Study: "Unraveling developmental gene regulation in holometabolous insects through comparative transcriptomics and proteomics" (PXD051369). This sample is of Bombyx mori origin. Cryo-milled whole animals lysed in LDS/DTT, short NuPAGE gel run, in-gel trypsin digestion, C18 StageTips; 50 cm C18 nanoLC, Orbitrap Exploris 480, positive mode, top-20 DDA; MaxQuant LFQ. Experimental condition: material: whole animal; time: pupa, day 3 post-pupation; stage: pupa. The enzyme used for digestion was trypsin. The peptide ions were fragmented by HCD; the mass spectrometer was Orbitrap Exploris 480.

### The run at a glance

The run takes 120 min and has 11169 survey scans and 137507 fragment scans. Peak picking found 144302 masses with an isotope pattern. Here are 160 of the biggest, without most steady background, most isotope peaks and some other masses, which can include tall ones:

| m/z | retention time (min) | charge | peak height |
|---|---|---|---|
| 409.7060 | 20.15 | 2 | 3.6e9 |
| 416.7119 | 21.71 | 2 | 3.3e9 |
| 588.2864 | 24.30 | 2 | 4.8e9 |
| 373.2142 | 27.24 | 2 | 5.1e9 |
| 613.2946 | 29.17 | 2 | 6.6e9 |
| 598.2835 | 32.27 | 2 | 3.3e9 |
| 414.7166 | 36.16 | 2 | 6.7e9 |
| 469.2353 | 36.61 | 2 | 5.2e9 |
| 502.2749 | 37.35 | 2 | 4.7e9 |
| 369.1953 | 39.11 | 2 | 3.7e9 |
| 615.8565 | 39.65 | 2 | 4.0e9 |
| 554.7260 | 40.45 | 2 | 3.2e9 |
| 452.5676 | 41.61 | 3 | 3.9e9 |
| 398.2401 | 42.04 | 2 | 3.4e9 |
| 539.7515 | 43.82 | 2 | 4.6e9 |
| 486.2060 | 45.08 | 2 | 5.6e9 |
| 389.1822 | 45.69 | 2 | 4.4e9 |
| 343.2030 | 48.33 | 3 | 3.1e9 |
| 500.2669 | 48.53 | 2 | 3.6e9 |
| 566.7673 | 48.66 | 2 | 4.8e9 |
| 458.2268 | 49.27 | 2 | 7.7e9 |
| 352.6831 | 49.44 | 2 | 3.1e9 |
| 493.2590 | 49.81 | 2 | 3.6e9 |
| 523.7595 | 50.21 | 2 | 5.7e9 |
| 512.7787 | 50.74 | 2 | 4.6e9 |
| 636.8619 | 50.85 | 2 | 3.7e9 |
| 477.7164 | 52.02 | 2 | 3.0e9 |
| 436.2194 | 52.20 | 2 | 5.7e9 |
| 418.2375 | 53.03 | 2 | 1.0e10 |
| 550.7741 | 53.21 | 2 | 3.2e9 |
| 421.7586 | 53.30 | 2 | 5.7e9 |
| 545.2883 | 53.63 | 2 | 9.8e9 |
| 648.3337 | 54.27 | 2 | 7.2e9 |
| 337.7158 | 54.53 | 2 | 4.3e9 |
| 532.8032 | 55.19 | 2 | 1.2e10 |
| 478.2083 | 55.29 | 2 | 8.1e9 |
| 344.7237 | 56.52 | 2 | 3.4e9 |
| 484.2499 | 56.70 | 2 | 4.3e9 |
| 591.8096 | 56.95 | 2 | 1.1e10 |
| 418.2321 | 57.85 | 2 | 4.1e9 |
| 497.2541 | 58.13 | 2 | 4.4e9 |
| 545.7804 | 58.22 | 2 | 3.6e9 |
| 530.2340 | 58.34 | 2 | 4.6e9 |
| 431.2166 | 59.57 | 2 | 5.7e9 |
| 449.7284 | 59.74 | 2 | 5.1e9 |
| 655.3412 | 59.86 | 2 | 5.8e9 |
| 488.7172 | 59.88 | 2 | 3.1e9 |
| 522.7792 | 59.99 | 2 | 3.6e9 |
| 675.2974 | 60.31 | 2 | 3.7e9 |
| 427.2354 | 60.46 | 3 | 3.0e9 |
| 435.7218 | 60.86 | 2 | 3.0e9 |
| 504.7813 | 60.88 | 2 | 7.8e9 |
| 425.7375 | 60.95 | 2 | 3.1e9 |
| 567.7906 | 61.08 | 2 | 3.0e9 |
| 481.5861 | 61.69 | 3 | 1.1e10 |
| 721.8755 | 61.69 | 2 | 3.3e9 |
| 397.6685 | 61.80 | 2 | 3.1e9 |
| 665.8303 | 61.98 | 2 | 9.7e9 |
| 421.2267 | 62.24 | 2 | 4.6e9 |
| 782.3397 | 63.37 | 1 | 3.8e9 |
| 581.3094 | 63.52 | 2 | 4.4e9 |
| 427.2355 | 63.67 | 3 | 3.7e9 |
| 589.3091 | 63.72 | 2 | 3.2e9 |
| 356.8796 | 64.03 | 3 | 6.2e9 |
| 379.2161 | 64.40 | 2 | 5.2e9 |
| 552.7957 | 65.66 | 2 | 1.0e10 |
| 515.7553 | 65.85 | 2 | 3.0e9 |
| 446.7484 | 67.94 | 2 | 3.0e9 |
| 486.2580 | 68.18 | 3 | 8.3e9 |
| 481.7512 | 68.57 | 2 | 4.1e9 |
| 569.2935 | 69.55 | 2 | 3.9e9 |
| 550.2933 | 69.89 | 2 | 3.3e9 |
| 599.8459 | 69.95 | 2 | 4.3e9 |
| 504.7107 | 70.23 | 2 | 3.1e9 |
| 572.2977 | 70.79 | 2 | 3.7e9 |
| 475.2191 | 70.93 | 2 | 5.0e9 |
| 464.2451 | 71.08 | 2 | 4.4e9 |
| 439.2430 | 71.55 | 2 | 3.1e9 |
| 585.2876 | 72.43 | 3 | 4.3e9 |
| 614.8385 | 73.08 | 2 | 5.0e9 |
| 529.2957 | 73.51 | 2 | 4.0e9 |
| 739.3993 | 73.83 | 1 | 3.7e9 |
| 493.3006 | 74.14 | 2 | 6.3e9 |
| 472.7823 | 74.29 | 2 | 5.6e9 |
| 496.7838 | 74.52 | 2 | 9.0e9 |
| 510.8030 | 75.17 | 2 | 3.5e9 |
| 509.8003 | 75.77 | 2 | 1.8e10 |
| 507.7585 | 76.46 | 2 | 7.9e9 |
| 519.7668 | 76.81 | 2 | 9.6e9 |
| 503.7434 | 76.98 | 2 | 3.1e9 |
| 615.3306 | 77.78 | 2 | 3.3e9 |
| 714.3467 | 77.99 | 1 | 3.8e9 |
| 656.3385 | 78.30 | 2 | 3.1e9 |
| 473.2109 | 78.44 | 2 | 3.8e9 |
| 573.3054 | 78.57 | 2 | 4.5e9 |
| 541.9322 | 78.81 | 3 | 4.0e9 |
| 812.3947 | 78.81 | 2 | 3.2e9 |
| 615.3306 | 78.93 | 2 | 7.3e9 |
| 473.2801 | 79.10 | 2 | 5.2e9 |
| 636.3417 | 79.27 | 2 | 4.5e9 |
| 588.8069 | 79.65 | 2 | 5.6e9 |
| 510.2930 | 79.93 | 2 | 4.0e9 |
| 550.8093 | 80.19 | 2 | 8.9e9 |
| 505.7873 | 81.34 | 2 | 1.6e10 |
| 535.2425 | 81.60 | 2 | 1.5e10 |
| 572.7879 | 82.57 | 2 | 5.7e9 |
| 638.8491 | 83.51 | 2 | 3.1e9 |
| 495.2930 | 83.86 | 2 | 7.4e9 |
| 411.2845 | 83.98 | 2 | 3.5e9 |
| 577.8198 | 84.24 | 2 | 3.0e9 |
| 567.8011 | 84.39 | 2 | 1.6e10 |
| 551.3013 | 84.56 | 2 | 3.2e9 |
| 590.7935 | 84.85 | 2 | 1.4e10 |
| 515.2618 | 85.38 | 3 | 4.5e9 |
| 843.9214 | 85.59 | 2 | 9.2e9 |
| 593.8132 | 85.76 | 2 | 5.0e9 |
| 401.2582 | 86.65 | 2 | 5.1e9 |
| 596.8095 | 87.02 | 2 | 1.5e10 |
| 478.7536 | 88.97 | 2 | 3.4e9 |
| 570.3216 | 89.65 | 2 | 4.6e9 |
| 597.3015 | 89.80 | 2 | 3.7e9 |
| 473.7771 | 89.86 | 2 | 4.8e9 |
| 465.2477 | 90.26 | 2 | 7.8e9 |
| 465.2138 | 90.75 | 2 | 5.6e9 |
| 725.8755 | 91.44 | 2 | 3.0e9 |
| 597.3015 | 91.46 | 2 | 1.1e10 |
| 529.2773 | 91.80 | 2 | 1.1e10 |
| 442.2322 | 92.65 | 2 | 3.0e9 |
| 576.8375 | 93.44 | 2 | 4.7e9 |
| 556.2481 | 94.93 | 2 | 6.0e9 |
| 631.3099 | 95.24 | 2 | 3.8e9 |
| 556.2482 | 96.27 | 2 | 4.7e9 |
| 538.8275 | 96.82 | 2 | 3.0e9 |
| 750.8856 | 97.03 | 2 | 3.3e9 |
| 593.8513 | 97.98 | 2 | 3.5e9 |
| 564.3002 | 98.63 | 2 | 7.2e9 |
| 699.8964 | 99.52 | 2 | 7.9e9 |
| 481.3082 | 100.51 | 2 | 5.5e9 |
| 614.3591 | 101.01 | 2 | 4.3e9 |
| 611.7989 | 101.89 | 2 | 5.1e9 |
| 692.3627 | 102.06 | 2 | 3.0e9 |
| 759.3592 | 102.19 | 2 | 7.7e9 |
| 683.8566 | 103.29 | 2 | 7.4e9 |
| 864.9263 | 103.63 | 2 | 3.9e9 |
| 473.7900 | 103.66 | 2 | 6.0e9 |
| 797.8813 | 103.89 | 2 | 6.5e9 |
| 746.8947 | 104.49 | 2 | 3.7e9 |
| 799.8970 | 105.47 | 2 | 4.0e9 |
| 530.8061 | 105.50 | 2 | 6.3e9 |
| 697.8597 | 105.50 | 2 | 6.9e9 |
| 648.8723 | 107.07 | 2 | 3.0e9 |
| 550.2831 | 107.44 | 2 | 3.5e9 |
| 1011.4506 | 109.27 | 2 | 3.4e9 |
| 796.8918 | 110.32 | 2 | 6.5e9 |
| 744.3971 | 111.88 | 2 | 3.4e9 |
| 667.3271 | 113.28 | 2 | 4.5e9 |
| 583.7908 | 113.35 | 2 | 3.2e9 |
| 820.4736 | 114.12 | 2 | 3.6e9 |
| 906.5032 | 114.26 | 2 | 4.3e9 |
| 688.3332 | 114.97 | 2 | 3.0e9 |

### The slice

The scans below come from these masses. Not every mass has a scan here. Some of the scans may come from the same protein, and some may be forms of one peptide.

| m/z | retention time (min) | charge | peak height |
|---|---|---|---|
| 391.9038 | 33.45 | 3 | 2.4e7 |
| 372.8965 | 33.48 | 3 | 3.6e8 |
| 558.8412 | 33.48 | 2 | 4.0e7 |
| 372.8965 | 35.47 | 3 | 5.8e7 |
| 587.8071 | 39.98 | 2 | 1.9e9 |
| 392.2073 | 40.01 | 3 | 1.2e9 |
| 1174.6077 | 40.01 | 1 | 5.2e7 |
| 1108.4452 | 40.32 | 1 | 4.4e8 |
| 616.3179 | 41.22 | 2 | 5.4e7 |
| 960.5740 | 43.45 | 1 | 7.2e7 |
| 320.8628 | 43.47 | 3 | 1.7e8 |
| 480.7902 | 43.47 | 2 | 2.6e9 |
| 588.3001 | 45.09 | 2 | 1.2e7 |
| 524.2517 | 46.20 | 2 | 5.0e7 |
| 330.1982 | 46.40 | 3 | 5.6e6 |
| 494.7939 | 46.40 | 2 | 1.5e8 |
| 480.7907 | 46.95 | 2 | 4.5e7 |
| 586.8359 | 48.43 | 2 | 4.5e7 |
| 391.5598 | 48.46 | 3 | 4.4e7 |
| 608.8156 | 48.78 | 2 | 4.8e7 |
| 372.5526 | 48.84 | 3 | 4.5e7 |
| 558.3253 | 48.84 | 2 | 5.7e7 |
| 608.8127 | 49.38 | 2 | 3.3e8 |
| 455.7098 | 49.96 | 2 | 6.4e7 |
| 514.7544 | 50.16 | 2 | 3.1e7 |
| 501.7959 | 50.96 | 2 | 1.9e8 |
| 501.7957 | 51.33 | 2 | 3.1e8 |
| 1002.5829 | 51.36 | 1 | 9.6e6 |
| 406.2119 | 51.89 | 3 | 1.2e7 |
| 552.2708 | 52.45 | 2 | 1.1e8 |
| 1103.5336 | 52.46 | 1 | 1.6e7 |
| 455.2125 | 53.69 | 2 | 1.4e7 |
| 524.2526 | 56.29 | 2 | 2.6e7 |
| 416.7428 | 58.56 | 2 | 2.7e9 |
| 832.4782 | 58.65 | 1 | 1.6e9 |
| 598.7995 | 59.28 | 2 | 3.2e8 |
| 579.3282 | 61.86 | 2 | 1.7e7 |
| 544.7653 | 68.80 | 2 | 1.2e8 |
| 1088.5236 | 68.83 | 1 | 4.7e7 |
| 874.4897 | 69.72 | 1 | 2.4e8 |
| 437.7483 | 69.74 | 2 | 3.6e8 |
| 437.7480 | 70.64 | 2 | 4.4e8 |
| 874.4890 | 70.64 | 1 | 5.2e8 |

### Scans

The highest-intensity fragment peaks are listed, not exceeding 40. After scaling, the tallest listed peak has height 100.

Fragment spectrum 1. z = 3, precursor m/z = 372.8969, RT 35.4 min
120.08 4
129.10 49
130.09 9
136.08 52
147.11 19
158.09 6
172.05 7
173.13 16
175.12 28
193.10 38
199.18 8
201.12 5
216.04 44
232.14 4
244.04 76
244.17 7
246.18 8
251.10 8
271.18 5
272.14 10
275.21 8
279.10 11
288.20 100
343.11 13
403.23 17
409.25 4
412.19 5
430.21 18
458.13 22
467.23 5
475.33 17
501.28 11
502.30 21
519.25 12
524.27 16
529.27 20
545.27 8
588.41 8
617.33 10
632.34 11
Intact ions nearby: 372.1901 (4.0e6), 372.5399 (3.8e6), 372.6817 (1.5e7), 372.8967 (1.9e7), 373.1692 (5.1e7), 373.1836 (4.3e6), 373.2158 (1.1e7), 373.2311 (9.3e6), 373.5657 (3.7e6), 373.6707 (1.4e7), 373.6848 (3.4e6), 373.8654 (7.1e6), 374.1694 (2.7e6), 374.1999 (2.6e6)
Fragment ions: y1 147.11, y2 275.21, y4 475.33, y5 588.41, b2 272.14, b4 430.21, b5 529.27, y1-H2O 129.10, y1-NH3 130.09, b4-H2O 412.19, a5 501.28
First choice: RDGTVISLKK (99%)
Source protein: Sex-specific storage-protein 1 (SP1, P09179)

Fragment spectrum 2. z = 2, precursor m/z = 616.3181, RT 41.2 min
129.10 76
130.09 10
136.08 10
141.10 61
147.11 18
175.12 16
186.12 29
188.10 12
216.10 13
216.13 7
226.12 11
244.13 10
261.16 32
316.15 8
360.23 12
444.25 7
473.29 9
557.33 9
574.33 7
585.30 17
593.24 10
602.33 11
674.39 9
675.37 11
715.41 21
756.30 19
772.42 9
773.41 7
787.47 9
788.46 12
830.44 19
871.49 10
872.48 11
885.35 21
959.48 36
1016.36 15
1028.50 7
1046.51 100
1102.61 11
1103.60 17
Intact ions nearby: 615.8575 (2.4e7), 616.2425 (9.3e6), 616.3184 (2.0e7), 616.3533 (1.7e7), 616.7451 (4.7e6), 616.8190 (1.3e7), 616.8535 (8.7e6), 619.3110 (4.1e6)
Fragment ions: y1 175.12, y4 473.29, y5 602.33, y6 715.41, y7 830.44, y8 959.48, y9 1046.51, y5-NH3 585.30, y9-H2O 1028.50
First choice: K(+57.02)SEDIENLAR (65%); else (+57.02)-KSEDIENLAR (20%)
The peaks do not settle the modification site.
Source protein: Sex-specific storage-protein 1 (SP1, P09179)

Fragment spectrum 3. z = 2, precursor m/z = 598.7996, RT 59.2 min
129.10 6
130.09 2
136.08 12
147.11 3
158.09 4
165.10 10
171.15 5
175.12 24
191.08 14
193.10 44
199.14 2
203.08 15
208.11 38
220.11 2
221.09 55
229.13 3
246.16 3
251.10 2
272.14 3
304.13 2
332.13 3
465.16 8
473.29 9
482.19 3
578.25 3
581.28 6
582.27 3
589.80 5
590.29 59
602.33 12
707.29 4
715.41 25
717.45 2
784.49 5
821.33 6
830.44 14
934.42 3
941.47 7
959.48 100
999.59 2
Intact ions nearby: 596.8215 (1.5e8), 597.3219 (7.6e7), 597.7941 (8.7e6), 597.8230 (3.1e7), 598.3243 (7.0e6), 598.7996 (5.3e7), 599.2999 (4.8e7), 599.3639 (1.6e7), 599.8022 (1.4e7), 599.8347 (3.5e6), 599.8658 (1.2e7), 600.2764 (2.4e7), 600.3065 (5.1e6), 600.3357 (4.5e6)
Fragment ions: y1 175.12, y2 246.16, y4 473.29, y5 602.33, y6 715.41, y7 830.44, b4 482.19, y1-NH3 158.09, y2-NH3 229.13, b4-NH3 465.16, b5-NH3 578.25, b6-NH3 707.29, b7-NH3 821.33, b8-NH3 934.42, precursor-H2O^2 589.80, precursor-NH3^2 590.29
First choice: KSEDIENLAR plus a sodium ion in place of a proton (+21.982 Da), site not determined (90%)
Source protein: Sex-specific storage-protein 1 (SP1, P09179)

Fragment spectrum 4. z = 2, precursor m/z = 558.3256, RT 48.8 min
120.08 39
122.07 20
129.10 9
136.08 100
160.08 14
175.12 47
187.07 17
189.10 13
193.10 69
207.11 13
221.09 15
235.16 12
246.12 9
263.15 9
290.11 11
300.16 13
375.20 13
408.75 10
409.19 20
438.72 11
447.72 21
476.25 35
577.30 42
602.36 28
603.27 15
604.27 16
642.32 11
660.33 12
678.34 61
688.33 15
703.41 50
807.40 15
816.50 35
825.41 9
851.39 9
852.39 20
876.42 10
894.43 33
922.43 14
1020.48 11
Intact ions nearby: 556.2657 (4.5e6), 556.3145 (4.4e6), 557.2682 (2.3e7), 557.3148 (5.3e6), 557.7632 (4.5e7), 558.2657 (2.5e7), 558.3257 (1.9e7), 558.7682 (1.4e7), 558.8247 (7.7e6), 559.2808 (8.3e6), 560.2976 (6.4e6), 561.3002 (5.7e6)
Fragment ions: y1 175.12, y5 602.36, y6 703.41, y7 816.50, y7^2 408.75, b2 187.07, b3 300.16
First choice: EGILTGKIER (99%)
Source protein: Sex-specific storage-protein 1 (SP1, P09179)

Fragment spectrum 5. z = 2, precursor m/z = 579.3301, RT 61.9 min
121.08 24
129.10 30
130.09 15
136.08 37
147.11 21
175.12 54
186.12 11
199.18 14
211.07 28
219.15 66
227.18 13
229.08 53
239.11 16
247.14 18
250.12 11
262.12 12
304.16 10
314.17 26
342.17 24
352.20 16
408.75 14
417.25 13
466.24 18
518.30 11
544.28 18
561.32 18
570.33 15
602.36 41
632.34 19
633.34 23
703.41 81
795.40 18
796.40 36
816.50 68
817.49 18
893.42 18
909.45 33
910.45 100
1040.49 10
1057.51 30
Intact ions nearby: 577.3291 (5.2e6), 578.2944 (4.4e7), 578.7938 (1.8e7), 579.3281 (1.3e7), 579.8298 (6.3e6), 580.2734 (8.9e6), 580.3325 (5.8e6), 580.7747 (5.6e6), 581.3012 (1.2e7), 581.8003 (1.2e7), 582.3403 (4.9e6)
Relative to scan 4, this peptide measures about 42.01 Da heavier. Recurring here: that scan's y1, y5, y6, y7 and y7^2. Shifted by that mass: scan 4's b2 to 229.08, b3 to 342.17.
Fragment ions: y1 175.12, y2 304.16, y3 417.25, y5 602.36, y6 703.41, y7 816.50, y7^2 408.75, b2 229.08, b3 342.17, b2-H2O 211.07, a3 314.17, precursor-H2O^2 570.33, int GK 186.12, int IL-CO 199.18, int IL 227.18
First choice: (+42.01)-EGILTGKIER (80%); else anything else (20%)
Source protein: Sex-specific storage-protein 1 (SP1, P09179), if the peptide is right

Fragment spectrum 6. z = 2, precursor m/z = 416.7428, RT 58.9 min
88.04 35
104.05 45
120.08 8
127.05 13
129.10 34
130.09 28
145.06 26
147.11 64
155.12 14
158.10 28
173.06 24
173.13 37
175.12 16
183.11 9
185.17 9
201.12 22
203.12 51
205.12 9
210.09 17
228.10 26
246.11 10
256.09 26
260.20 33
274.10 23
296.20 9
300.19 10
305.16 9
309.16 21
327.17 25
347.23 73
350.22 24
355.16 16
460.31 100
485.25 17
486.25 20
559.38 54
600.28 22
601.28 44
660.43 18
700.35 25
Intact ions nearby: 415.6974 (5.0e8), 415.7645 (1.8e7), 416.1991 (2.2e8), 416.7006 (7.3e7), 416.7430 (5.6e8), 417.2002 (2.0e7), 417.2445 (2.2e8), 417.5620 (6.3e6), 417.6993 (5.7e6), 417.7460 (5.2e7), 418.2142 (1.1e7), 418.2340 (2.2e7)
Fragment ions: y1 147.11, y2 260.20, y3 347.23, y4 460.31, y5 559.38, y6 660.43, b2 173.06, b3 274.10, b5 486.25, y1-H2O 129.10, y1-NH3 130.09, y7-H2O^2 350.22, b3-H2O 256.09, b4-H2O 355.16, a1 88.04, a2 145.06, a3 246.11, int TV-CO 173.13, int TV-H2O 183.11, int TV 201.12, int VIS 300.19
First choice: DGTVISLK (99%)
Source protein: Sex-specific storage-protein 1 (SP1, P09179)

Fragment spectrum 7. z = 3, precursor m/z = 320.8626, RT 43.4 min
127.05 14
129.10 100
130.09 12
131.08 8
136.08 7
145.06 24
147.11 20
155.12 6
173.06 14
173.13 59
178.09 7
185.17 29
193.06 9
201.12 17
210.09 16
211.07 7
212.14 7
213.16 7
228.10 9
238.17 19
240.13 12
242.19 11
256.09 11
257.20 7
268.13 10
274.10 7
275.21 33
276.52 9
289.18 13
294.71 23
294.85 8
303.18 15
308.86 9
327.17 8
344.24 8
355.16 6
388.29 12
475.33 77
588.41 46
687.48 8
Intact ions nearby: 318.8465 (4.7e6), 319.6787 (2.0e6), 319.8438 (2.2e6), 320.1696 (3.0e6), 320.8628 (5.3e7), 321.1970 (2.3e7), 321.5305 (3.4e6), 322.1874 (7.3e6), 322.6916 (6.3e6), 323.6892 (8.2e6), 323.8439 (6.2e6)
Against scan 6, the neutral mass is about 128.09 Da heavier. The peaks in common include that scan's b2, b3 and y1. Shifted by that mass: scan 6's y2 to 388.29 (y3 here), y3 to 475.33 (y4 here), y4 to 588.41 (y5 here), y5 to 687.48 (y6 here).
Fragment ions: y1 147.11, y2 275.21, y3 388.29, y4 475.33, y4^2 238.17, y5 588.41, y5^2 294.71, y6 687.48, y6^2 344.24, b2 173.06, b3 274.10, y1-H2O 129.10, y1-NH3 130.09, y2-H2O 257.20, b3-H2O 256.09, b4-H2O 355.16, a2 145.06, int TV-CO 173.13, int VI-CO 185.17, int TV 201.12, int VI 213.16, int LK 242.19
First choice: DGTVISLKK (99%)
Source protein: Sex-specific storage-protein 1 (SP1, P09179)

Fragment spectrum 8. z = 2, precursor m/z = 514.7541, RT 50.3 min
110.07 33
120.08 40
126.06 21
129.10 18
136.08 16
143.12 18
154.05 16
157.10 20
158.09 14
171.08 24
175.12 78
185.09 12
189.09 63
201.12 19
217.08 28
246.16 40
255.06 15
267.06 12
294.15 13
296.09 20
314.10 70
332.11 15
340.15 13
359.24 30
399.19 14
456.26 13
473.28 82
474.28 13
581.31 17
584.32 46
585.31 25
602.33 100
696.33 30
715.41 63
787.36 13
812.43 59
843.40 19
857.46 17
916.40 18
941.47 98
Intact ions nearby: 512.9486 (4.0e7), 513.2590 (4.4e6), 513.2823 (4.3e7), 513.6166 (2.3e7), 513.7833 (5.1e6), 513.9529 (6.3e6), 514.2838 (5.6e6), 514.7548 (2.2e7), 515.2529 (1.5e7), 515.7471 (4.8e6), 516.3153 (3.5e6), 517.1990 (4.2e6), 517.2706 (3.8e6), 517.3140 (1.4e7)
Relative to scan 3, this peptide measures about 168.09 Da lighter. The peaks in common include scan 3's y1, y2, y4, y5 and y6. Shifted by that mass: scan 3's b4 to 314.10 (b3 here).
Fragment ions: y1 175.12, y2 246.16, y3 359.24, y4 473.28, y5 602.33, y6 715.41, y7 812.43, y8 941.47, b2 217.08, b3 314.10, y1-NH3 158.09, y4-NH3 456.26, y5-H2O 584.32, y5-NH3 585.31, b3-H2O 296.09, a2 189.09, int ED(-18.01)I 340.15
First choice: SED(-18.01)IENLAR (90%)
Source protein: Sex-specific storage-protein 1 (SP1, P09179)

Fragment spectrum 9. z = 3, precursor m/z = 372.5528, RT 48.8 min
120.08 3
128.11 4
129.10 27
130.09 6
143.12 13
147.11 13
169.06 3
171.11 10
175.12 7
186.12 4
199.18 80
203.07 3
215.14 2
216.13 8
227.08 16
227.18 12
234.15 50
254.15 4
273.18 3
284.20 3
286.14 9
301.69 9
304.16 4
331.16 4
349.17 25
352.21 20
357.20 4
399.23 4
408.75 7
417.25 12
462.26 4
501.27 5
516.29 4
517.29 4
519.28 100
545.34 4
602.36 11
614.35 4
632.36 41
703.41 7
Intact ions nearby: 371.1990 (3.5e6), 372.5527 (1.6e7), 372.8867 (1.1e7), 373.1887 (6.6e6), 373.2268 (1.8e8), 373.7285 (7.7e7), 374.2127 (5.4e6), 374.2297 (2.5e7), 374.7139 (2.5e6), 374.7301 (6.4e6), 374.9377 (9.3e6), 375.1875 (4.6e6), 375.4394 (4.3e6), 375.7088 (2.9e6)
The same neutral mass as scan 4, at another charge and at about the same time. Recurring here: scan 4's y1, y5, y6 and y7^2.
Fragment ions: y1 175.12, y2 304.16, y3 417.25, y4 545.34, y4^2 273.18, y5 602.36, y5^2 301.69, y6 703.41, y6^2 352.21, y7^2 408.75, b2-H2O 169.06
First choice: EGILTGKIER (99%)
Source protein: Sex-specific storage-protein 1 (SP1, P09179)

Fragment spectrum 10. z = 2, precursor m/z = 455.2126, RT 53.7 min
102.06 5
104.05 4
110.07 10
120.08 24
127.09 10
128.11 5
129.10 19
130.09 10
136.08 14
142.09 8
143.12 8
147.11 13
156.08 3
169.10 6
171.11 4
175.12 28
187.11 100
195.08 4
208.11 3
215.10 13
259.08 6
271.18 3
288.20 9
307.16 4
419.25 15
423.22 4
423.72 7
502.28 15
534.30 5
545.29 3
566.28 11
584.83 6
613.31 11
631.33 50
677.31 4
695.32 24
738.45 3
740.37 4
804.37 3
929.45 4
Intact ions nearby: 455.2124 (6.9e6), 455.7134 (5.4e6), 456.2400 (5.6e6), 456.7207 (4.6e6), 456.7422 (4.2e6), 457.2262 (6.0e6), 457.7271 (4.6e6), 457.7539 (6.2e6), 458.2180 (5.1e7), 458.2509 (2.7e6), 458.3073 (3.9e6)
Fragment ions: y1 175.12, y2 288.20, y3 419.25, y4 566.28, y5 695.32, b2 215.10, y2-NH3 271.18, y4-CH4SO 502.28, y5-CH4SO 631.33, y5-H2O 677.31, a2 187.11, immonium E 102.06, immonium M 104.05
First choice: DVEM(+15.99)MIR (95%)
Source protein: Sex-specific storage-protein 1 (SP1, P09179)

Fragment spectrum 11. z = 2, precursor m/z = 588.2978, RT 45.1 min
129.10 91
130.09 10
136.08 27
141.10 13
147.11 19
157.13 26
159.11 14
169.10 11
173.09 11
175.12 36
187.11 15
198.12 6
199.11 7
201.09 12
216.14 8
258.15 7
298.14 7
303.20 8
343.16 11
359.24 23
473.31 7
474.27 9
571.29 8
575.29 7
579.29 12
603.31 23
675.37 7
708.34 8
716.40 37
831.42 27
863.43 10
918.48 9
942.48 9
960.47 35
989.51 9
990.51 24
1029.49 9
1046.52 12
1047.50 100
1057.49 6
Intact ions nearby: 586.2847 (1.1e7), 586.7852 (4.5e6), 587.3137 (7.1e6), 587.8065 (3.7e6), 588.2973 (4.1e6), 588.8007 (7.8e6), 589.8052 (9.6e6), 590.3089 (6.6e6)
Fragment ions: y1 175.12, y3 359.24, y4 474.27, y5 603.31, y6 716.40, y7 831.42, y8 960.47, y9 1047.50, b2 216.14, y9-H2O 1029.49, b2-H2O 198.12, b2-NH3 199.11, precursor-H2O^2 579.29
First choice: KSEDIEN(+0.98)LAR (99%)
Source protein: Sex-specific storage-protein 1 (SP1, P09179)

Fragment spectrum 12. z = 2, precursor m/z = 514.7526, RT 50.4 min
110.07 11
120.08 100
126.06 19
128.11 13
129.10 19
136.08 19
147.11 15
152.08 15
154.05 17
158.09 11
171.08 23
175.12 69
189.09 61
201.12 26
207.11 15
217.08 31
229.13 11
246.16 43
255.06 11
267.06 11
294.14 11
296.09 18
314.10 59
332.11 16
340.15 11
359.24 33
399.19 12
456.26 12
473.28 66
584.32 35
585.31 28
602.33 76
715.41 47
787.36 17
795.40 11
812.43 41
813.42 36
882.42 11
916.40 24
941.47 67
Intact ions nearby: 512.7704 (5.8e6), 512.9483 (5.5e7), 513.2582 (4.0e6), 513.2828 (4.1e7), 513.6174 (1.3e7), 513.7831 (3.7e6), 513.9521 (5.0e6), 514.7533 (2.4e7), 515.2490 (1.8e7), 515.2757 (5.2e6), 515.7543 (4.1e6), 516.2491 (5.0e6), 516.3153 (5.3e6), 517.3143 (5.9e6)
The same precursor as scan 8 and at about the same time. The peaks in common include that scan's y1, y2, y3, y4, y5, y6, y7 and y8.
Fragment ions: y1 175.12, y2 246.16, y3 359.24, y4 473.28, y5 602.33, y6 715.41, y7 812.43, y8 941.47, b2 217.08, b3 314.10, y1-NH3 158.09, y2-NH3 229.13, y4-NH3 456.26, y5-H2O 584.32, y7-NH3 795.40, b3-H2O 296.09, a2 189.09, int ED(-18.01)I 340.15
First choice: SED(-18.01)IENLAR (90%)
Source protein: Sex-specific storage-protein 1 (SP1, P09179)

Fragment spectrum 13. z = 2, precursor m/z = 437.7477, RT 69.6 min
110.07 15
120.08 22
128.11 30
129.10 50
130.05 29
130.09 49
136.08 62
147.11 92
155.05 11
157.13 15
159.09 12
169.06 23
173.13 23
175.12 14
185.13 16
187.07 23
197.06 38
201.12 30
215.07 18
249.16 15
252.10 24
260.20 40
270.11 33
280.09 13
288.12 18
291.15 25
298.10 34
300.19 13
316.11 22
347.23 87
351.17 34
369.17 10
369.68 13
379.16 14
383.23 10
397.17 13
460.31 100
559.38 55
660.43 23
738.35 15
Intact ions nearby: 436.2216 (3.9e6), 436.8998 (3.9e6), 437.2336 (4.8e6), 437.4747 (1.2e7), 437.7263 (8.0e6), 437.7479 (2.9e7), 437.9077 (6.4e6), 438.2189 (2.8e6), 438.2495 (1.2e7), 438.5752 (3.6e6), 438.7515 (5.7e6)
Compared with scan 6, this peptide measures about 42.01 Da heavier. Shared peaks include that scan's y1, y2, y3, y4, y5 and y6. Moved by the same mass: that scan's b2 to 215.07, b3 to 316.11.
Fragment ions: y1 147.11, y2 260.20, y3 347.23, y4 460.31, y5 559.38, y6 660.43, b2 215.07, b3 316.11, y1-H2O 129.10, y1-NH3 130.09, b2-H2O 197.06, b3-H2O 298.10, b4-H2O 397.17, a1 130.05, a2 187.07, a3 288.12, int TV-CO 173.13, int TV 201.12, int VIS 300.19
First choice: (+42.01)-DGTVISLK (85%); else anything else (15%)
Source protein: Sex-specific storage-protein 1 (SP1, P09179)

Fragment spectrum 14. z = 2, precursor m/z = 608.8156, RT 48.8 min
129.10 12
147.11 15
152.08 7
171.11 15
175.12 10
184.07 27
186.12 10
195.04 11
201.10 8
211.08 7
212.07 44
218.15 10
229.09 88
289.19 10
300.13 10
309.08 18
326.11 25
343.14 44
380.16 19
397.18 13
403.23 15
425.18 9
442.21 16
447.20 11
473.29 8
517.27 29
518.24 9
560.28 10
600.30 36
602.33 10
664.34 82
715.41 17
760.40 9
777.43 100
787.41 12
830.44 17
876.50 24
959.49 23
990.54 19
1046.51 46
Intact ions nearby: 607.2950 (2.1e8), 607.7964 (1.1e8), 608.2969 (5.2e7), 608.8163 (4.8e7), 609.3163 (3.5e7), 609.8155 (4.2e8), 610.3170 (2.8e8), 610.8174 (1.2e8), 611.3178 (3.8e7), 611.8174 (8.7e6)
Compared with scan 3, this peptide measures about 20.03 Da heavier. Shared peaks include scan 3's y1, y4, y5, y6 and y7.
Fragment ions: y1 175.12, y4 473.29, y5 602.33, y6 715.41, y7 830.44, y8 959.49, y9 1046.51, b1 171.11, precursor-NH3^2 600.30
First choice: (+42.01)-KSEDIENLAR (90%)
Source protein: Sex-specific storage-protein 1 (SP1, P09179)

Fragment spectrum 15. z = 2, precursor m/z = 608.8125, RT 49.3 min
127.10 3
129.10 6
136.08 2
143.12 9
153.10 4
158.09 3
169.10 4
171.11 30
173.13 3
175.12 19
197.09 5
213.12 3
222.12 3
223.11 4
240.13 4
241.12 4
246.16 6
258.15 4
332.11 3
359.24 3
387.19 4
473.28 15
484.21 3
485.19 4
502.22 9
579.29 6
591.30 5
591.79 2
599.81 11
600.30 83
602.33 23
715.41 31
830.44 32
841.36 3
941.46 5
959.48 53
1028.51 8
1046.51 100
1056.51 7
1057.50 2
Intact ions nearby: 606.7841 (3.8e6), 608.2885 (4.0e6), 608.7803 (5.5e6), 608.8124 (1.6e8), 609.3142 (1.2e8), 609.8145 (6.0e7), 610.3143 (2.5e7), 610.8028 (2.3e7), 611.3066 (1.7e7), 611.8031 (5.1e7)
The same precursor as scan 14. Recurring here: that scan's b1, y1, y4, y5, y6, y7, y8 and y9.
Fragment ions: y1 175.12, y2 246.16, y3 359.24, y4 473.28, y5 602.33, y6 715.41, y7 830.44, y8 959.48, y9 1046.51, b1 171.11, b2 258.15, b3 387.19, b4 502.22, y1-NH3 158.09, y8-H2O 941.46, y9-H2O 1028.51, b2-H2O 240.13, b2-NH3 241.12, b4-H2O 484.21, b4-NH3 485.19, b7-NH3 841.36, a1 143.12, precursor-H2O^2 599.81, precursor-NH3^2 600.30, int SED 332.11
First choice: (+42.01)-KSEDIENLAR (90%)
Source protein: Sex-specific storage-protein 1 (SP1, P09179)

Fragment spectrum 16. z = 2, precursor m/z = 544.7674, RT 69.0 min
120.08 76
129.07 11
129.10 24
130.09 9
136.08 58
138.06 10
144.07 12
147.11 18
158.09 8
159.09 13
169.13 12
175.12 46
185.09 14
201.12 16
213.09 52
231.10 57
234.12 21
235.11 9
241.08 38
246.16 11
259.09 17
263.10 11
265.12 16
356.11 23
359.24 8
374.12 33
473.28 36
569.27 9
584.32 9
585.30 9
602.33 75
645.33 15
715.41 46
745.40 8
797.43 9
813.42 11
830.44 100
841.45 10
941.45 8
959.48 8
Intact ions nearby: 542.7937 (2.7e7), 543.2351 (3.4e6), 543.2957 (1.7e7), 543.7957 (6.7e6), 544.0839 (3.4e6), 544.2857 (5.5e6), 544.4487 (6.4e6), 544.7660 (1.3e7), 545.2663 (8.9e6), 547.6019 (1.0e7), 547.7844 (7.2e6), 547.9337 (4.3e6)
Compared with scan 15, the neutral mass is about 128.09 Da lighter. The peaks in common include scan 15's y1, y2, y3, y4, y5, y6, y7 and y8. Moved by the same mass: scan 15's b3 to 259.09 (b2 here), b4 to 374.12 (b3 here).
Fragment ions: y1 175.12, y2 246.16, y3 359.24, y4 473.28, y5 602.33, y6 715.41, y7 830.44, y8 959.48, b2 259.09, b3 374.12, y1-NH3 158.09, y5-H2O 584.32, y5-NH3 585.30, b2-H2O 241.08, b3-H2O 356.11, a2 231.10
First choice: (+42.01)-SEDIENLAR (90%)
Source protein: Sex-specific storage-protein 1 (SP1, P09179)

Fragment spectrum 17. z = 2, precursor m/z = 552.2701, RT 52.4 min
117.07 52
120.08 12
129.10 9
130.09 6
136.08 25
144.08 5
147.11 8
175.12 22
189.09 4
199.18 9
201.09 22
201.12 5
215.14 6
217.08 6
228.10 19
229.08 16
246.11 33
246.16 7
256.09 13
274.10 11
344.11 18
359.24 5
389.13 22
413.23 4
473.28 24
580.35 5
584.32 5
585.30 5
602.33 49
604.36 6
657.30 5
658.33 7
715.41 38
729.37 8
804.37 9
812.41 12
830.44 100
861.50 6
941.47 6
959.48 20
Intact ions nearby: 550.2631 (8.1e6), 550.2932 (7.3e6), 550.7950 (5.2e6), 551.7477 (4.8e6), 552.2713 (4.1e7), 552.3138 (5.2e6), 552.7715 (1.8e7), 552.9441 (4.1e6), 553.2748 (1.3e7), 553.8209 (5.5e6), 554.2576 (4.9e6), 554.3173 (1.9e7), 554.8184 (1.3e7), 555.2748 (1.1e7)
Against scan 16, the neutral mass is about 15.01 Da heavier. The peaks in common include scan 16's y1, y2, y3, y4, y5, y6, y7 and y8. Shifted by that mass: scan 16's b2 to 274.10, b3 to 389.13.
Fragment ions: y1 175.12, y2 246.16, y3 359.24, y4 473.28, y5 602.33, y6 715.41, y7 830.44, y8 959.48, b2 274.10, b3 389.13, y5-H2O 584.32, y5-NH3 585.30, y8-H2O 941.47, b2-H2O 256.09, a1 117.07, a2 246.11
First choice: (+57.02)-SEDIENLAR (90%)
Source protein: Sex-specific storage-protein 1 (SP1, P09179)

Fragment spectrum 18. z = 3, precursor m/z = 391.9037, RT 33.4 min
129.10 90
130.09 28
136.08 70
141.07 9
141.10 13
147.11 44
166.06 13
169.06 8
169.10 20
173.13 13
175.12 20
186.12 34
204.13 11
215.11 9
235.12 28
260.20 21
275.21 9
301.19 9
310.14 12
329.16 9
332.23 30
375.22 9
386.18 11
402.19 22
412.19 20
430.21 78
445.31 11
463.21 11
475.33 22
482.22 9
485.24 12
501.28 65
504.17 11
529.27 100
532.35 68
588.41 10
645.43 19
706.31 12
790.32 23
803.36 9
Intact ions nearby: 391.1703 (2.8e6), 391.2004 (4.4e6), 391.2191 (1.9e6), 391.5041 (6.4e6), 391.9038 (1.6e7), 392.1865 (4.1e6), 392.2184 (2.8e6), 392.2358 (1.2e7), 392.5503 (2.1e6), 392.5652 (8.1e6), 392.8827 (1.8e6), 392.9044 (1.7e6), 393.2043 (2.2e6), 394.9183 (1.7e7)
Against scan 1, the neutral mass is about 57.02 Da heavier. Recurring here: scan 1's b4, b5 and y1. Shifted by that mass: scan 1's b2 to 329.16 (b3 here), y2 to 332.23, y4 to 532.35, y5 to 645.43.
Fragment ions: y1 147.11, y2 332.23, y3 445.31, y4 532.35, y5 645.43, b3 329.16, b4 430.21, b5 529.27, y1-H2O 129.10, y1-NH3 130.09, b4-H2O 412.19, a5 501.28
First choice: RDGTVISLK(+57.02)K (75%); else anything else (25%)
Source protein: Sex-specific storage-protein 1 (SP1, P09179), if the peptide is right

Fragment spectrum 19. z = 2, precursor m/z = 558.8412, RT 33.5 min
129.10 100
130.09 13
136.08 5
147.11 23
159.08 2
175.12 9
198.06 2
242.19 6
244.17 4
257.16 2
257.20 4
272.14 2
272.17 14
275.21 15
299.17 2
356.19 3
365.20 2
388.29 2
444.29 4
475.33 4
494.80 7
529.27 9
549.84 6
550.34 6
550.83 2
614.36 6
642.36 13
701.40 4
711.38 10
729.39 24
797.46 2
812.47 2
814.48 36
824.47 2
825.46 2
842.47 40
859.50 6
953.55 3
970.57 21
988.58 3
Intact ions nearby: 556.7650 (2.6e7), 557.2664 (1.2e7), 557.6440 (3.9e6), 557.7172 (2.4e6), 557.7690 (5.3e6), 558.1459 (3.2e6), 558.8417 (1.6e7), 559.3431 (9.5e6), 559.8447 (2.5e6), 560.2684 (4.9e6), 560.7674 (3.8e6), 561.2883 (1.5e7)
Same neutral mass as scan 1, at another charge, but 2 min earlier. Shared peaks include that scan's b2, b5, y1, y2 and y4.
Fragment ions: y1 147.11, y2 275.21, y3 388.29, y4 475.33, b2 272.14, b5 529.27, b6 642.36, b7 729.39, b7^2 365.20, b8 842.47, b9 970.57, y1-H2O 129.10, y1-NH3 130.09, y2-H2O 257.20, b7-H2O 711.38, b7-H2O^2 356.19, b8-H2O 824.47, b9-NH3 953.55, a6 614.36, a7 701.40, a8 814.48, precursor-H2O^2 549.84, int GT 159.08, int LK 242.19
First choice: RDGTVISLKK (99%)
Source protein: Sex-specific storage-protein 1 (SP1, P09179)

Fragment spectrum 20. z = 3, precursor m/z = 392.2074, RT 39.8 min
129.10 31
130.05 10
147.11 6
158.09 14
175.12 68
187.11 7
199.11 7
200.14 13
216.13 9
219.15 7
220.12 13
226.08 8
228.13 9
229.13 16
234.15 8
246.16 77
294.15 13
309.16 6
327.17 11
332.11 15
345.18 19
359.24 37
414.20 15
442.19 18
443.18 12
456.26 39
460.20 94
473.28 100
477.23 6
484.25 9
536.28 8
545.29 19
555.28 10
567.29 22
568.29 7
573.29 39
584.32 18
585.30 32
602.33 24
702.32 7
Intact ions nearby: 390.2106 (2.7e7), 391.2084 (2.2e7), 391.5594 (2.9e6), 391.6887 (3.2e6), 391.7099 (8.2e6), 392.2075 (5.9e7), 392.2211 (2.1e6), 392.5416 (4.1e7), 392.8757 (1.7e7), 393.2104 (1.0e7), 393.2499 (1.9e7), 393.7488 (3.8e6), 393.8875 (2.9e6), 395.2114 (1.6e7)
Relative to scan 11, the neutral mass is about 0.98 Da lighter. Shared peaks include scan 11's b2, y1 and y3. Moved by the same mass: scan 11's y4 to 473.28, y5 to 602.33.
Fragment ions: y1 175.12, y2 246.16, y3 359.24, y4 473.28, y5 602.33, b2 216.13, b3 345.18, b4 460.20, b5 573.29, y1-NH3 158.09, y2-NH3 229.13, y4-NH3 456.26, y5-H2O 584.32, y5-NH3 585.30, b2-NH3 199.11, b3-H2O 327.17, b4-H2O 442.19, b4-NH3 443.18, b5-H2O 555.28, a5 545.29, int NL-CO 200.14, int NL 228.13, int SED 332.11
First choice: KSEDIENLAR (99%)
Source protein: Sex-specific storage-protein 1 (SP1, P09179)

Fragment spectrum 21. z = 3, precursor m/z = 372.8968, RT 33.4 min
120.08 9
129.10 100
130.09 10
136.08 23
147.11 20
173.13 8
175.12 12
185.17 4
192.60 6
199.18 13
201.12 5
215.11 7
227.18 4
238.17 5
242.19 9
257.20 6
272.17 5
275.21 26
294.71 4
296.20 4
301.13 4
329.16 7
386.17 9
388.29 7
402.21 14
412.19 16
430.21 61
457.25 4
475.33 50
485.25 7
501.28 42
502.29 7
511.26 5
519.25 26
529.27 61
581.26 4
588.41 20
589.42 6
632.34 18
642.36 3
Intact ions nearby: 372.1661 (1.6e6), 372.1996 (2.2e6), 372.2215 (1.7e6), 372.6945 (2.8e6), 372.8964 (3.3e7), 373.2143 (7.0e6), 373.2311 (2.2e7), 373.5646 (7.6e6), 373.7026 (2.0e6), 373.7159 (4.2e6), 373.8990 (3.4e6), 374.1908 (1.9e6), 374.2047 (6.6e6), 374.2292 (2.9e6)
Same precursor as scan 1, but 2 min earlier. Recurring here: that scan's b4, b5, y1, y2, y4 and y5.
Fragment ions: y1 147.11, y2 275.21, y3 388.29, y4 475.33, y4^2 238.17, y5 588.41, y5^2 294.71, b3 329.16, b4 430.21, b5 529.27, b6 642.36, y1-H2O 129.10, y1-NH3 130.09, y2-H2O 257.20, b4-H2O 412.19, b5-H2O 511.26, a4 402.21, a5 501.28, int TV-CO 173.13, int TV 201.12, int LK 242.19
First choice: RDGTVISLKK (99%)
Source protein: Sex-specific storage-protein 1 (SP1, P09179)

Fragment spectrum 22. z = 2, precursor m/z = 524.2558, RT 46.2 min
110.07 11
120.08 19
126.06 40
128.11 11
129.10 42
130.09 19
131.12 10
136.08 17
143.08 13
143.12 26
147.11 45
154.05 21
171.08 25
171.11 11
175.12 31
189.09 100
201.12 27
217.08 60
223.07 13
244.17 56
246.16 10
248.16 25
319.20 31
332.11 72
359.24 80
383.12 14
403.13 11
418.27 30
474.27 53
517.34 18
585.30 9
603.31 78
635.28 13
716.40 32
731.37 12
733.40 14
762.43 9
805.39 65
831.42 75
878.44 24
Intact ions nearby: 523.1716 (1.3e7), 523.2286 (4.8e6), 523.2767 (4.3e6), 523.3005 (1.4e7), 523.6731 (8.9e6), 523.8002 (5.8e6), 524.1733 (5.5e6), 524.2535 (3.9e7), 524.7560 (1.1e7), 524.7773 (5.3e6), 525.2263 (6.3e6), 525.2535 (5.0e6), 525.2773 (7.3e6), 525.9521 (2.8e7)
Compared with scan 17, the neutral mass is about 56.03 Da lighter. Recurring here: scan 17's y1, y2 and y3.
Fragment ions: y1 175.12, y2 246.16, y3 359.24, y4 474.27, y5 603.31, y6 716.40, y7 831.42, b2 217.08, b3 332.11, y5-H2O 585.30, a2 189.09
First choice: SEDIEN(+0.98)LAR (90%)
Source protein: Sex-specific storage-protein 1 (SP1, P09179)

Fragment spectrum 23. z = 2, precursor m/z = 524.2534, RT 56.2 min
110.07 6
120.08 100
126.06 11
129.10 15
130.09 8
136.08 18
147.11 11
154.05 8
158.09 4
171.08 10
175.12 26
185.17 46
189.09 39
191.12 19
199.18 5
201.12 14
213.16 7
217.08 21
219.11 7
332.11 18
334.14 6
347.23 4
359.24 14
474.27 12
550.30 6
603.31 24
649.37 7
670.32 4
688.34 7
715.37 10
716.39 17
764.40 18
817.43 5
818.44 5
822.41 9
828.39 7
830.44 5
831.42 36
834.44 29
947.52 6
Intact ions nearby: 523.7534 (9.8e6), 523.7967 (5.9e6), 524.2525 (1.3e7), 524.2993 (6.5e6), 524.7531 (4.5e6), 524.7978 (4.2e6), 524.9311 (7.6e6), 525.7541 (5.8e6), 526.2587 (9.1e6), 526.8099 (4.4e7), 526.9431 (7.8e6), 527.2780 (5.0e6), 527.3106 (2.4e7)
Same precursor as scan 22, but 10 min later. The peaks in common include that scan's b2, b3, y1, y3, y4, y5, y6 and y7.
Fragment ions: y1 175.12, y3 359.24, y4 474.27, y5 603.31, y6 716.39, y7 831.42, b2 217.08, b3 332.11, y1-NH3 158.09, a2 189.09
First choice: SEDIEN(+0.98)LAR (99%)
Source protein: Sex-specific storage-protein 1 (SP1, P09179)

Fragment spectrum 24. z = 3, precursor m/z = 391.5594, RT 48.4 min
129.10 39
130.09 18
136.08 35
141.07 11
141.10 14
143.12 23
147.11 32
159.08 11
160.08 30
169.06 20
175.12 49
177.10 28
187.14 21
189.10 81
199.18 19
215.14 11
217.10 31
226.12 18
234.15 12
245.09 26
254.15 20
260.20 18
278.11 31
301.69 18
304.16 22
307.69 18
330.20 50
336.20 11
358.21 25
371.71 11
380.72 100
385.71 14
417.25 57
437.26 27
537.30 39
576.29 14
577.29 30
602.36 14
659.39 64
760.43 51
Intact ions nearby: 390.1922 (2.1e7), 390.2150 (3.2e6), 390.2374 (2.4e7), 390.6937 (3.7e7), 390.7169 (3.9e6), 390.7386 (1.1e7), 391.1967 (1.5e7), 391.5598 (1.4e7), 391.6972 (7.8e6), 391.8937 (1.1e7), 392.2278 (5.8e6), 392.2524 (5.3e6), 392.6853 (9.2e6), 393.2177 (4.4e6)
Against scan 4, the neutral mass is about 57.02 Da heavier. Recurring here: scan 4's y1. Moved by the same mass, divided by the ion's charge: scan 4's y5 to 659.39, y6 to 760.43, y7^2 to 437.26.
Fragment ions: y1 175.12, y2 304.16, y3 417.25, y4 602.36, y4^2 301.69, y5 659.39, y5^2 330.20, y6 760.43, y6^2 380.72, y7^2 437.26, y6-H2O^2 371.71, b2-H2O 169.06, a2 159.08, int LT-CO 187.14, int LT 215.14
First choice: EGILTGK(+57.02)IER (90%)
Source protein: Sex-specific storage-protein 1 (SP1, P09179)

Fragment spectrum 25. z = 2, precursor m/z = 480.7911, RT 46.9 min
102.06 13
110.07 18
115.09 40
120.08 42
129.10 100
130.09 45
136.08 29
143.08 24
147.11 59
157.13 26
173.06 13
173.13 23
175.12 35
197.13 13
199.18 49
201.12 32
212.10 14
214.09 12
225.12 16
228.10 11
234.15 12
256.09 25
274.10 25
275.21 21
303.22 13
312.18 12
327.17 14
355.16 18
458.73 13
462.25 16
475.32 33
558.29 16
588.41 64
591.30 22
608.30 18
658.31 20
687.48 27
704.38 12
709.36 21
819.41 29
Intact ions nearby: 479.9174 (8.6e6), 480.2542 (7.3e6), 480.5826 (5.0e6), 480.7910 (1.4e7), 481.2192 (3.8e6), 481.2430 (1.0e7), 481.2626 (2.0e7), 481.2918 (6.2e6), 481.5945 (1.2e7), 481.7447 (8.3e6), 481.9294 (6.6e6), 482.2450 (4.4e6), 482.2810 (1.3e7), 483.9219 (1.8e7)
The same neutral mass as scan 7, at another charge, but 4 min later. The peaks in common include that scan's b2, b3, y1, y2, y4, y5 and y6.
Fragment ions: y1 147.11, y2 275.21, y4 475.32, y5 588.41, y6 687.48, b2 173.06, b3 274.10, y1-H2O 129.10, y1-NH3 130.09, b3-H2O 256.09, b4-H2O 355.16
First choice: DGTVISLKK (99%)
Source protein: Sex-specific storage-protein 1 (SP1, P09179)

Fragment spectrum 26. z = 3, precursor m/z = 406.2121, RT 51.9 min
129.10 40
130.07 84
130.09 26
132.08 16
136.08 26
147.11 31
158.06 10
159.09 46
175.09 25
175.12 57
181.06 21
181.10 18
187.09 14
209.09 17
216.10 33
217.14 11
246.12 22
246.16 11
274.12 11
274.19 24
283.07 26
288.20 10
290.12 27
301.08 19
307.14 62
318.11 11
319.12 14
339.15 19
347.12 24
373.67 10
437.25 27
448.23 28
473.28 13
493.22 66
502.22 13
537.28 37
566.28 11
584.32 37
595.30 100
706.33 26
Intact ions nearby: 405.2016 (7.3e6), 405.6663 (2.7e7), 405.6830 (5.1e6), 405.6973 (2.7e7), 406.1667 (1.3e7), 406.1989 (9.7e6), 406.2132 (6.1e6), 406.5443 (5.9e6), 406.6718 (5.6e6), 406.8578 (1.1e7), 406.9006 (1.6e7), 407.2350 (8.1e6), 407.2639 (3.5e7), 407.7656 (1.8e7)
Fragment ions: nothing assigned
First choice: no peptide assigned

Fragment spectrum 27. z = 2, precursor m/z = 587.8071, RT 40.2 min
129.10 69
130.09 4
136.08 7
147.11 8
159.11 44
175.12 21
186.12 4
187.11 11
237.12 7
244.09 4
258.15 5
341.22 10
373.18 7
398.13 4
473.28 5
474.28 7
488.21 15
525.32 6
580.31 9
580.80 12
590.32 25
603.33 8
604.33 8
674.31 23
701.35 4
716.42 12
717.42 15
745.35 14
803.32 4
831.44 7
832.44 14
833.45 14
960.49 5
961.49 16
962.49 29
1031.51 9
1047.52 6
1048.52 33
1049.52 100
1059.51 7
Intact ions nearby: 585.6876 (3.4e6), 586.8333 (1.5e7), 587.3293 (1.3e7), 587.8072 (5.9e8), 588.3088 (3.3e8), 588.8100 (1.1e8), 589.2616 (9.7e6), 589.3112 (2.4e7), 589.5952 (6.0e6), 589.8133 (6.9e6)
Fragment ions: y1 175.12, y4 473.28
First choice: KSEDIENLAR (60%); else anything else (40%)
Source protein: Sex-specific storage-protein 1 (SP1, P09179), if the peptide is right

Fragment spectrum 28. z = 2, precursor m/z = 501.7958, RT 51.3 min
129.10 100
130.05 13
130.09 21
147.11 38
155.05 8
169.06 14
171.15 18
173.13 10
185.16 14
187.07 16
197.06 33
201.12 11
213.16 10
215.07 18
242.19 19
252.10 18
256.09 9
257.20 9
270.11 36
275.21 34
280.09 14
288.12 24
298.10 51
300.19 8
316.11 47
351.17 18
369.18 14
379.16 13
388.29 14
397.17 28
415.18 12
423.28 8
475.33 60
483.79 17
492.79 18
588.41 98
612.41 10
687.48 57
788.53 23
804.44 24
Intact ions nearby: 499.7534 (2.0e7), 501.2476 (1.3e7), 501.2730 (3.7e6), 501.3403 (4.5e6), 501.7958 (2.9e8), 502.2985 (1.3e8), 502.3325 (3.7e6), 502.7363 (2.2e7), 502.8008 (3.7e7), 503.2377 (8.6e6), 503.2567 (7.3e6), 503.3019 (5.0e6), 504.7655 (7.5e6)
Compared with scan 25, this peptide measures about 42.01 Da heavier. The peaks in common include scan 25's y1, y2, y4, y5 and y6. Shifted by that mass: scan 25's b2 to 215.07, b3 to 316.11.
Fragment ions: y1 147.11, y2 275.21, y3 388.29, y4 475.33, y5 588.41, y6 687.48, y7 788.53, y8^2 423.28, b2 215.07, b3 316.11, b4 415.18, y1-H2O 129.10, y1-NH3 130.09, y2-H2O 257.20, b2-H2O 197.06, b3-H2O 298.10, b4-H2O 397.17, a1 130.05, a2 187.07, a3 288.12, precursor-H2O^2 492.79, int TV-CO 173.13, int VI-CO 185.16, int TV 201.12, int VI 213.16, int LK 242.19, int VIS 300.19
First choice: (+42.01)-DGTVISLKK (90%)
Source protein: Sex-specific storage-protein 1 (SP1, P09179)

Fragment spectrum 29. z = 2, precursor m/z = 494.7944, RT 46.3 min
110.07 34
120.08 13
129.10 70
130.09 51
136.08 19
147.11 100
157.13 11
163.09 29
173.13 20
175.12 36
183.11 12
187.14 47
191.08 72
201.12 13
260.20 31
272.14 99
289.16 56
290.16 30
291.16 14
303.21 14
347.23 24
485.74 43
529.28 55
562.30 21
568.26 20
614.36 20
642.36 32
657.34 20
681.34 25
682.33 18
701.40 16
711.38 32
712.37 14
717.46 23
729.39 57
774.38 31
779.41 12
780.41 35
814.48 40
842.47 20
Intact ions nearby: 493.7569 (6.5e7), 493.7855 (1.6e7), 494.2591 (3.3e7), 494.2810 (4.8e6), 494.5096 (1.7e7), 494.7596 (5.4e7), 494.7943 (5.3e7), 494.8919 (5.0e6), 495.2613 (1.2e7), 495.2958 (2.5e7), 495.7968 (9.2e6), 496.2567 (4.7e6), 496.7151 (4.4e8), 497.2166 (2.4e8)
Against scan 19, the neutral mass is about 128.09 Da lighter. Shared peaks include scan 19's b2, b5, b6, b7, b8 and y1. Moved by the same mass: that scan's y3 to 260.20 (y2 here), y4 to 347.23 (y3 here).
Fragment ions: y1 147.11, y2 260.20, y3 347.23, y7 717.46, b2 272.14, b5 529.28, b6 642.36, b7 729.39, b8 842.47, y1-H2O 129.10, y1-NH3 130.09, b7-H2O 711.38, b7-NH3 712.37, a6 614.36, a7 701.40, a8 814.48, int TV-CO 173.13, int TV-H2O 183.11, int TV 201.12
First choice: RDGTVISLK (99%)
Source protein: Sex-specific storage-protein 1 (SP1, P09179)

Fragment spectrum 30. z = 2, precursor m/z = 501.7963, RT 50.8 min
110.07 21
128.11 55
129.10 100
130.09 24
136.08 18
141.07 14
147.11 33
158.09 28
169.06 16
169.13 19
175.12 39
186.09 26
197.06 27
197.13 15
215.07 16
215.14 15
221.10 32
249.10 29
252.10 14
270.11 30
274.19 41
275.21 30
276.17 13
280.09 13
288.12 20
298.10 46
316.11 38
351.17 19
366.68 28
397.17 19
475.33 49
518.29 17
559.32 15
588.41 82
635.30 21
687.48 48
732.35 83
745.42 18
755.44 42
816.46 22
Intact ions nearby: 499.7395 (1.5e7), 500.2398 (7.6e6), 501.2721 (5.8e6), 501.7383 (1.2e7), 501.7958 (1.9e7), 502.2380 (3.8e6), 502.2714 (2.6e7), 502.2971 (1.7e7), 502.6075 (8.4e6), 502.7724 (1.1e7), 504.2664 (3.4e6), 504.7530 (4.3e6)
Same precursor as scan 28. The peaks in common include scan 28's b2, b3, y1, y2, y4, y5 and y6.
Fragment ions: y1 147.11, y2 275.21, y4 475.33, y5 588.41, y6 687.48, b2 215.07, b3 316.11, y1-H2O 129.10, y1-NH3 130.09, b2-H2O 197.06, b3-H2O 298.10, b4-H2O 397.17, a3 288.12
First choice: (+42.01)-DGTVISLKK (85%); else anything else (15%)
Source protein: Sex-specific storage-protein 1 (SP1, P09179)

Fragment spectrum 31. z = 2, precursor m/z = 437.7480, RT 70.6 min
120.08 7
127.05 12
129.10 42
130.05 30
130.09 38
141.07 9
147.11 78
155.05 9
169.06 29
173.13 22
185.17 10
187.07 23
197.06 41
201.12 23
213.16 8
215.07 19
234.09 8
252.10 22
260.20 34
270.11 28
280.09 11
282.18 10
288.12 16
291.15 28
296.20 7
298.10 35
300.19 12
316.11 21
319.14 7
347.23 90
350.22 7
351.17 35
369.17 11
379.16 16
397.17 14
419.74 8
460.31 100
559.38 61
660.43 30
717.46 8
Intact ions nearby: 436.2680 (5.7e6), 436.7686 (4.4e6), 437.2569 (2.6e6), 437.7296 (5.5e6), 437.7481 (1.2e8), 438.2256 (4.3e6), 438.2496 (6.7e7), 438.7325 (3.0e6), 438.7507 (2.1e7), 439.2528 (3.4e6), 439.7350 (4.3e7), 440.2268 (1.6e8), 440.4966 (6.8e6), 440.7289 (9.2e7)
The same precursor as scan 13. Recurring here: scan 13's b2, b3, y1, y2, y3, y4, y5 and y6.
Fragment ions: y1 147.11, y2 260.20, y3 347.23, y4 460.31, y5 559.38, y6 660.43, y7 717.46, b2 215.07, b3 316.11, y1-H2O 129.10, y1-NH3 130.09, y7-H2O^2 350.22, b2-H2O 197.06, b3-H2O 298.10, b4-H2O 397.17, a1 130.05, a2 187.07, a3 288.12, int TV-CO 173.13, int VI-CO 185.17, int TV 201.12, int VI 213.16, int VIS-H2O 282.18, int VIS 300.19
First choice: (+42.01)-DGTVISLK (85%); else anything else (15%)
Source protein: Sex-specific storage-protein 1 (SP1, P09179)

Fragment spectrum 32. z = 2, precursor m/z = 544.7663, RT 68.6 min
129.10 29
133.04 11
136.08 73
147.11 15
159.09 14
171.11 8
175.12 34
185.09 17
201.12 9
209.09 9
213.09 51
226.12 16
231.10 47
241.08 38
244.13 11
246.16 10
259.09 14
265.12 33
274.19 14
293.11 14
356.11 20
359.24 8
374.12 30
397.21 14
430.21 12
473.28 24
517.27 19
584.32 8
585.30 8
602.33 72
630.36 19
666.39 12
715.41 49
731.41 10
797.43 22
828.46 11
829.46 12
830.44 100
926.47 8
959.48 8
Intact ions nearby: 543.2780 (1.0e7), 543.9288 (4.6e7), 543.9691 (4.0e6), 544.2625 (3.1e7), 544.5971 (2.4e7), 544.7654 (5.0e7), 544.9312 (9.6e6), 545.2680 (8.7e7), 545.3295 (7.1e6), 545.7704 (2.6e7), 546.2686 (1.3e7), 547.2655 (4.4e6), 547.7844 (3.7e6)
The same precursor as scan 16 and at about the same time. The peaks in common include scan 16's y1, y2, y3, y4, y5, y6, y7 and y8.
Fragment ions: y1 175.12, y2 246.16, y3 359.24, y4 473.28, y5 602.33, y6 715.41, y7 830.44, y8 959.48, b2 259.09, b3 374.12, y5-H2O 584.32, y5-NH3 585.30, b2-H2O 241.08, b3-H2O 356.11, a2 231.10
First choice: (+42.01)-SEDIENLAR (85%); else anything else (15%)
Source protein: Sex-specific storage-protein 1 (SP1, P09179)

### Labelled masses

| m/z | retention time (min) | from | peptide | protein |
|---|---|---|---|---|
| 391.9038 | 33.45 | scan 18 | RDGTVISLK(+57.02)K (uncertain) | SP1, if the peptide is right |
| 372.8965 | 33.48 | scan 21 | RDGTVISLKK | SP1 |
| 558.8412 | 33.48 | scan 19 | RDGTVISLKK | SP1 |
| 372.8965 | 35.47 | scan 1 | RDGTVISLKK | SP1 |
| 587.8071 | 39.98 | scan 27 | KSEDIENLAR (uncertain) | SP1, if the peptide is right |
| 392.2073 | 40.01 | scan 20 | KSEDIENLAR | SP1 |
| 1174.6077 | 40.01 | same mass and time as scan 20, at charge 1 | KSEDIENLAR | SP1 |
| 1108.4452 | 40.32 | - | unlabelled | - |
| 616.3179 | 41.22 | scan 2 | K(+57.02)SEDIENLAR (site uncertain) | SP1 |
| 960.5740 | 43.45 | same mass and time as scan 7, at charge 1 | DGTVISLKK | SP1 |
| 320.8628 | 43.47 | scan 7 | DGTVISLKK | SP1 |
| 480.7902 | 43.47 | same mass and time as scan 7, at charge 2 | DGTVISLKK | SP1 |
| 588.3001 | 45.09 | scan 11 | KSEDIEN(+0.98)LAR | SP1 |
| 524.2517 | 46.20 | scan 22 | SEDIEN(+0.98)LAR | SP1 |
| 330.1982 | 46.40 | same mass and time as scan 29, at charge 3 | RDGTVISLK | SP1 |
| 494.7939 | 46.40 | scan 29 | RDGTVISLK | SP1 |
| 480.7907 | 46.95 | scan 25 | DGTVISLKK | SP1 |
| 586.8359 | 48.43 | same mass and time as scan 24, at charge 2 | EGILTGK(+57.02)IER | SP1 |
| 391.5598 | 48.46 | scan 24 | EGILTGK(+57.02)IER | SP1 |
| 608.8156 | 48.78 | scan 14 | (+42.01)-KSEDIENLAR | SP1 |
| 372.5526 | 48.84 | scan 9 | EGILTGKIER | SP1 |
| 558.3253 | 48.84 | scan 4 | EGILTGKIER | SP1 |
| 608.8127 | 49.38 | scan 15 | (+42.01)-KSEDIENLAR | SP1 |
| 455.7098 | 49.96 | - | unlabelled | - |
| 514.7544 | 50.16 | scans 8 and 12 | SED(-18.01)IENLAR | SP1 |
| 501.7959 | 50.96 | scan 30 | (+42.01)-DGTVISLKK | SP1 |
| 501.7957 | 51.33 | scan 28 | (+42.01)-DGTVISLKK | SP1 |
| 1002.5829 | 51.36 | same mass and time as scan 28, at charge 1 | (+42.01)-DGTVISLKK | SP1 |
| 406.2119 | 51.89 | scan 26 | unlabelled | - |
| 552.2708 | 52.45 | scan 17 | (+57.02)-SEDIENLAR | SP1 |
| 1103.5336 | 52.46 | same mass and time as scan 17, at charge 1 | (+57.02)-SEDIENLAR | SP1 |
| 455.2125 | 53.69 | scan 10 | DVEM(+15.99)MIR | SP1 |
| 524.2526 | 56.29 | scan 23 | SEDIEN(+0.98)LAR | SP1 |
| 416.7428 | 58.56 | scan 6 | DGTVISLK | SP1 |
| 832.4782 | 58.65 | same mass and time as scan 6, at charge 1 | DGTVISLK | SP1 |
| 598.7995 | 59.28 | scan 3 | KSEDIENLAR and a sodium ion in place of a proton (+21.982 Da), position not fixed by the fragments | SP1 |
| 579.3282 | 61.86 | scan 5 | (+42.01)-EGILTGKIER (uncertain) | SP1, if the peptide is right |
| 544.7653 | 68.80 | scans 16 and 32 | (+42.01)-SEDIENLAR | SP1 |
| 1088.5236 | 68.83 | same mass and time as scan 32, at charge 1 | (+42.01)-SEDIENLAR | SP1 |
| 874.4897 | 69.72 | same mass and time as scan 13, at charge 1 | (+42.01)-DGTVISLK | SP1 |
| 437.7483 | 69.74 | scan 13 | (+42.01)-DGTVISLK | SP1 |
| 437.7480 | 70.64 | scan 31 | (+42.01)-DGTVISLK | SP1 |
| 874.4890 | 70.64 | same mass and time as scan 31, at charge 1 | (+42.01)-DGTVISLK | SP1 |

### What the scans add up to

- Scans 1, 2, 3, 4, 6, 7, 8, 9, 10, 11, 12, 13, 14, 15, 16, 17, 19, 20, 21, 22, 23, 24, 25, 28, 29, 30, 31 and 32: 8 peptides of Sex-specific storage-protein 1 (SP1, P09179). These scans cover residues 339-374 of its 747 residues. Scans 5, 18 and 27 may belong here too.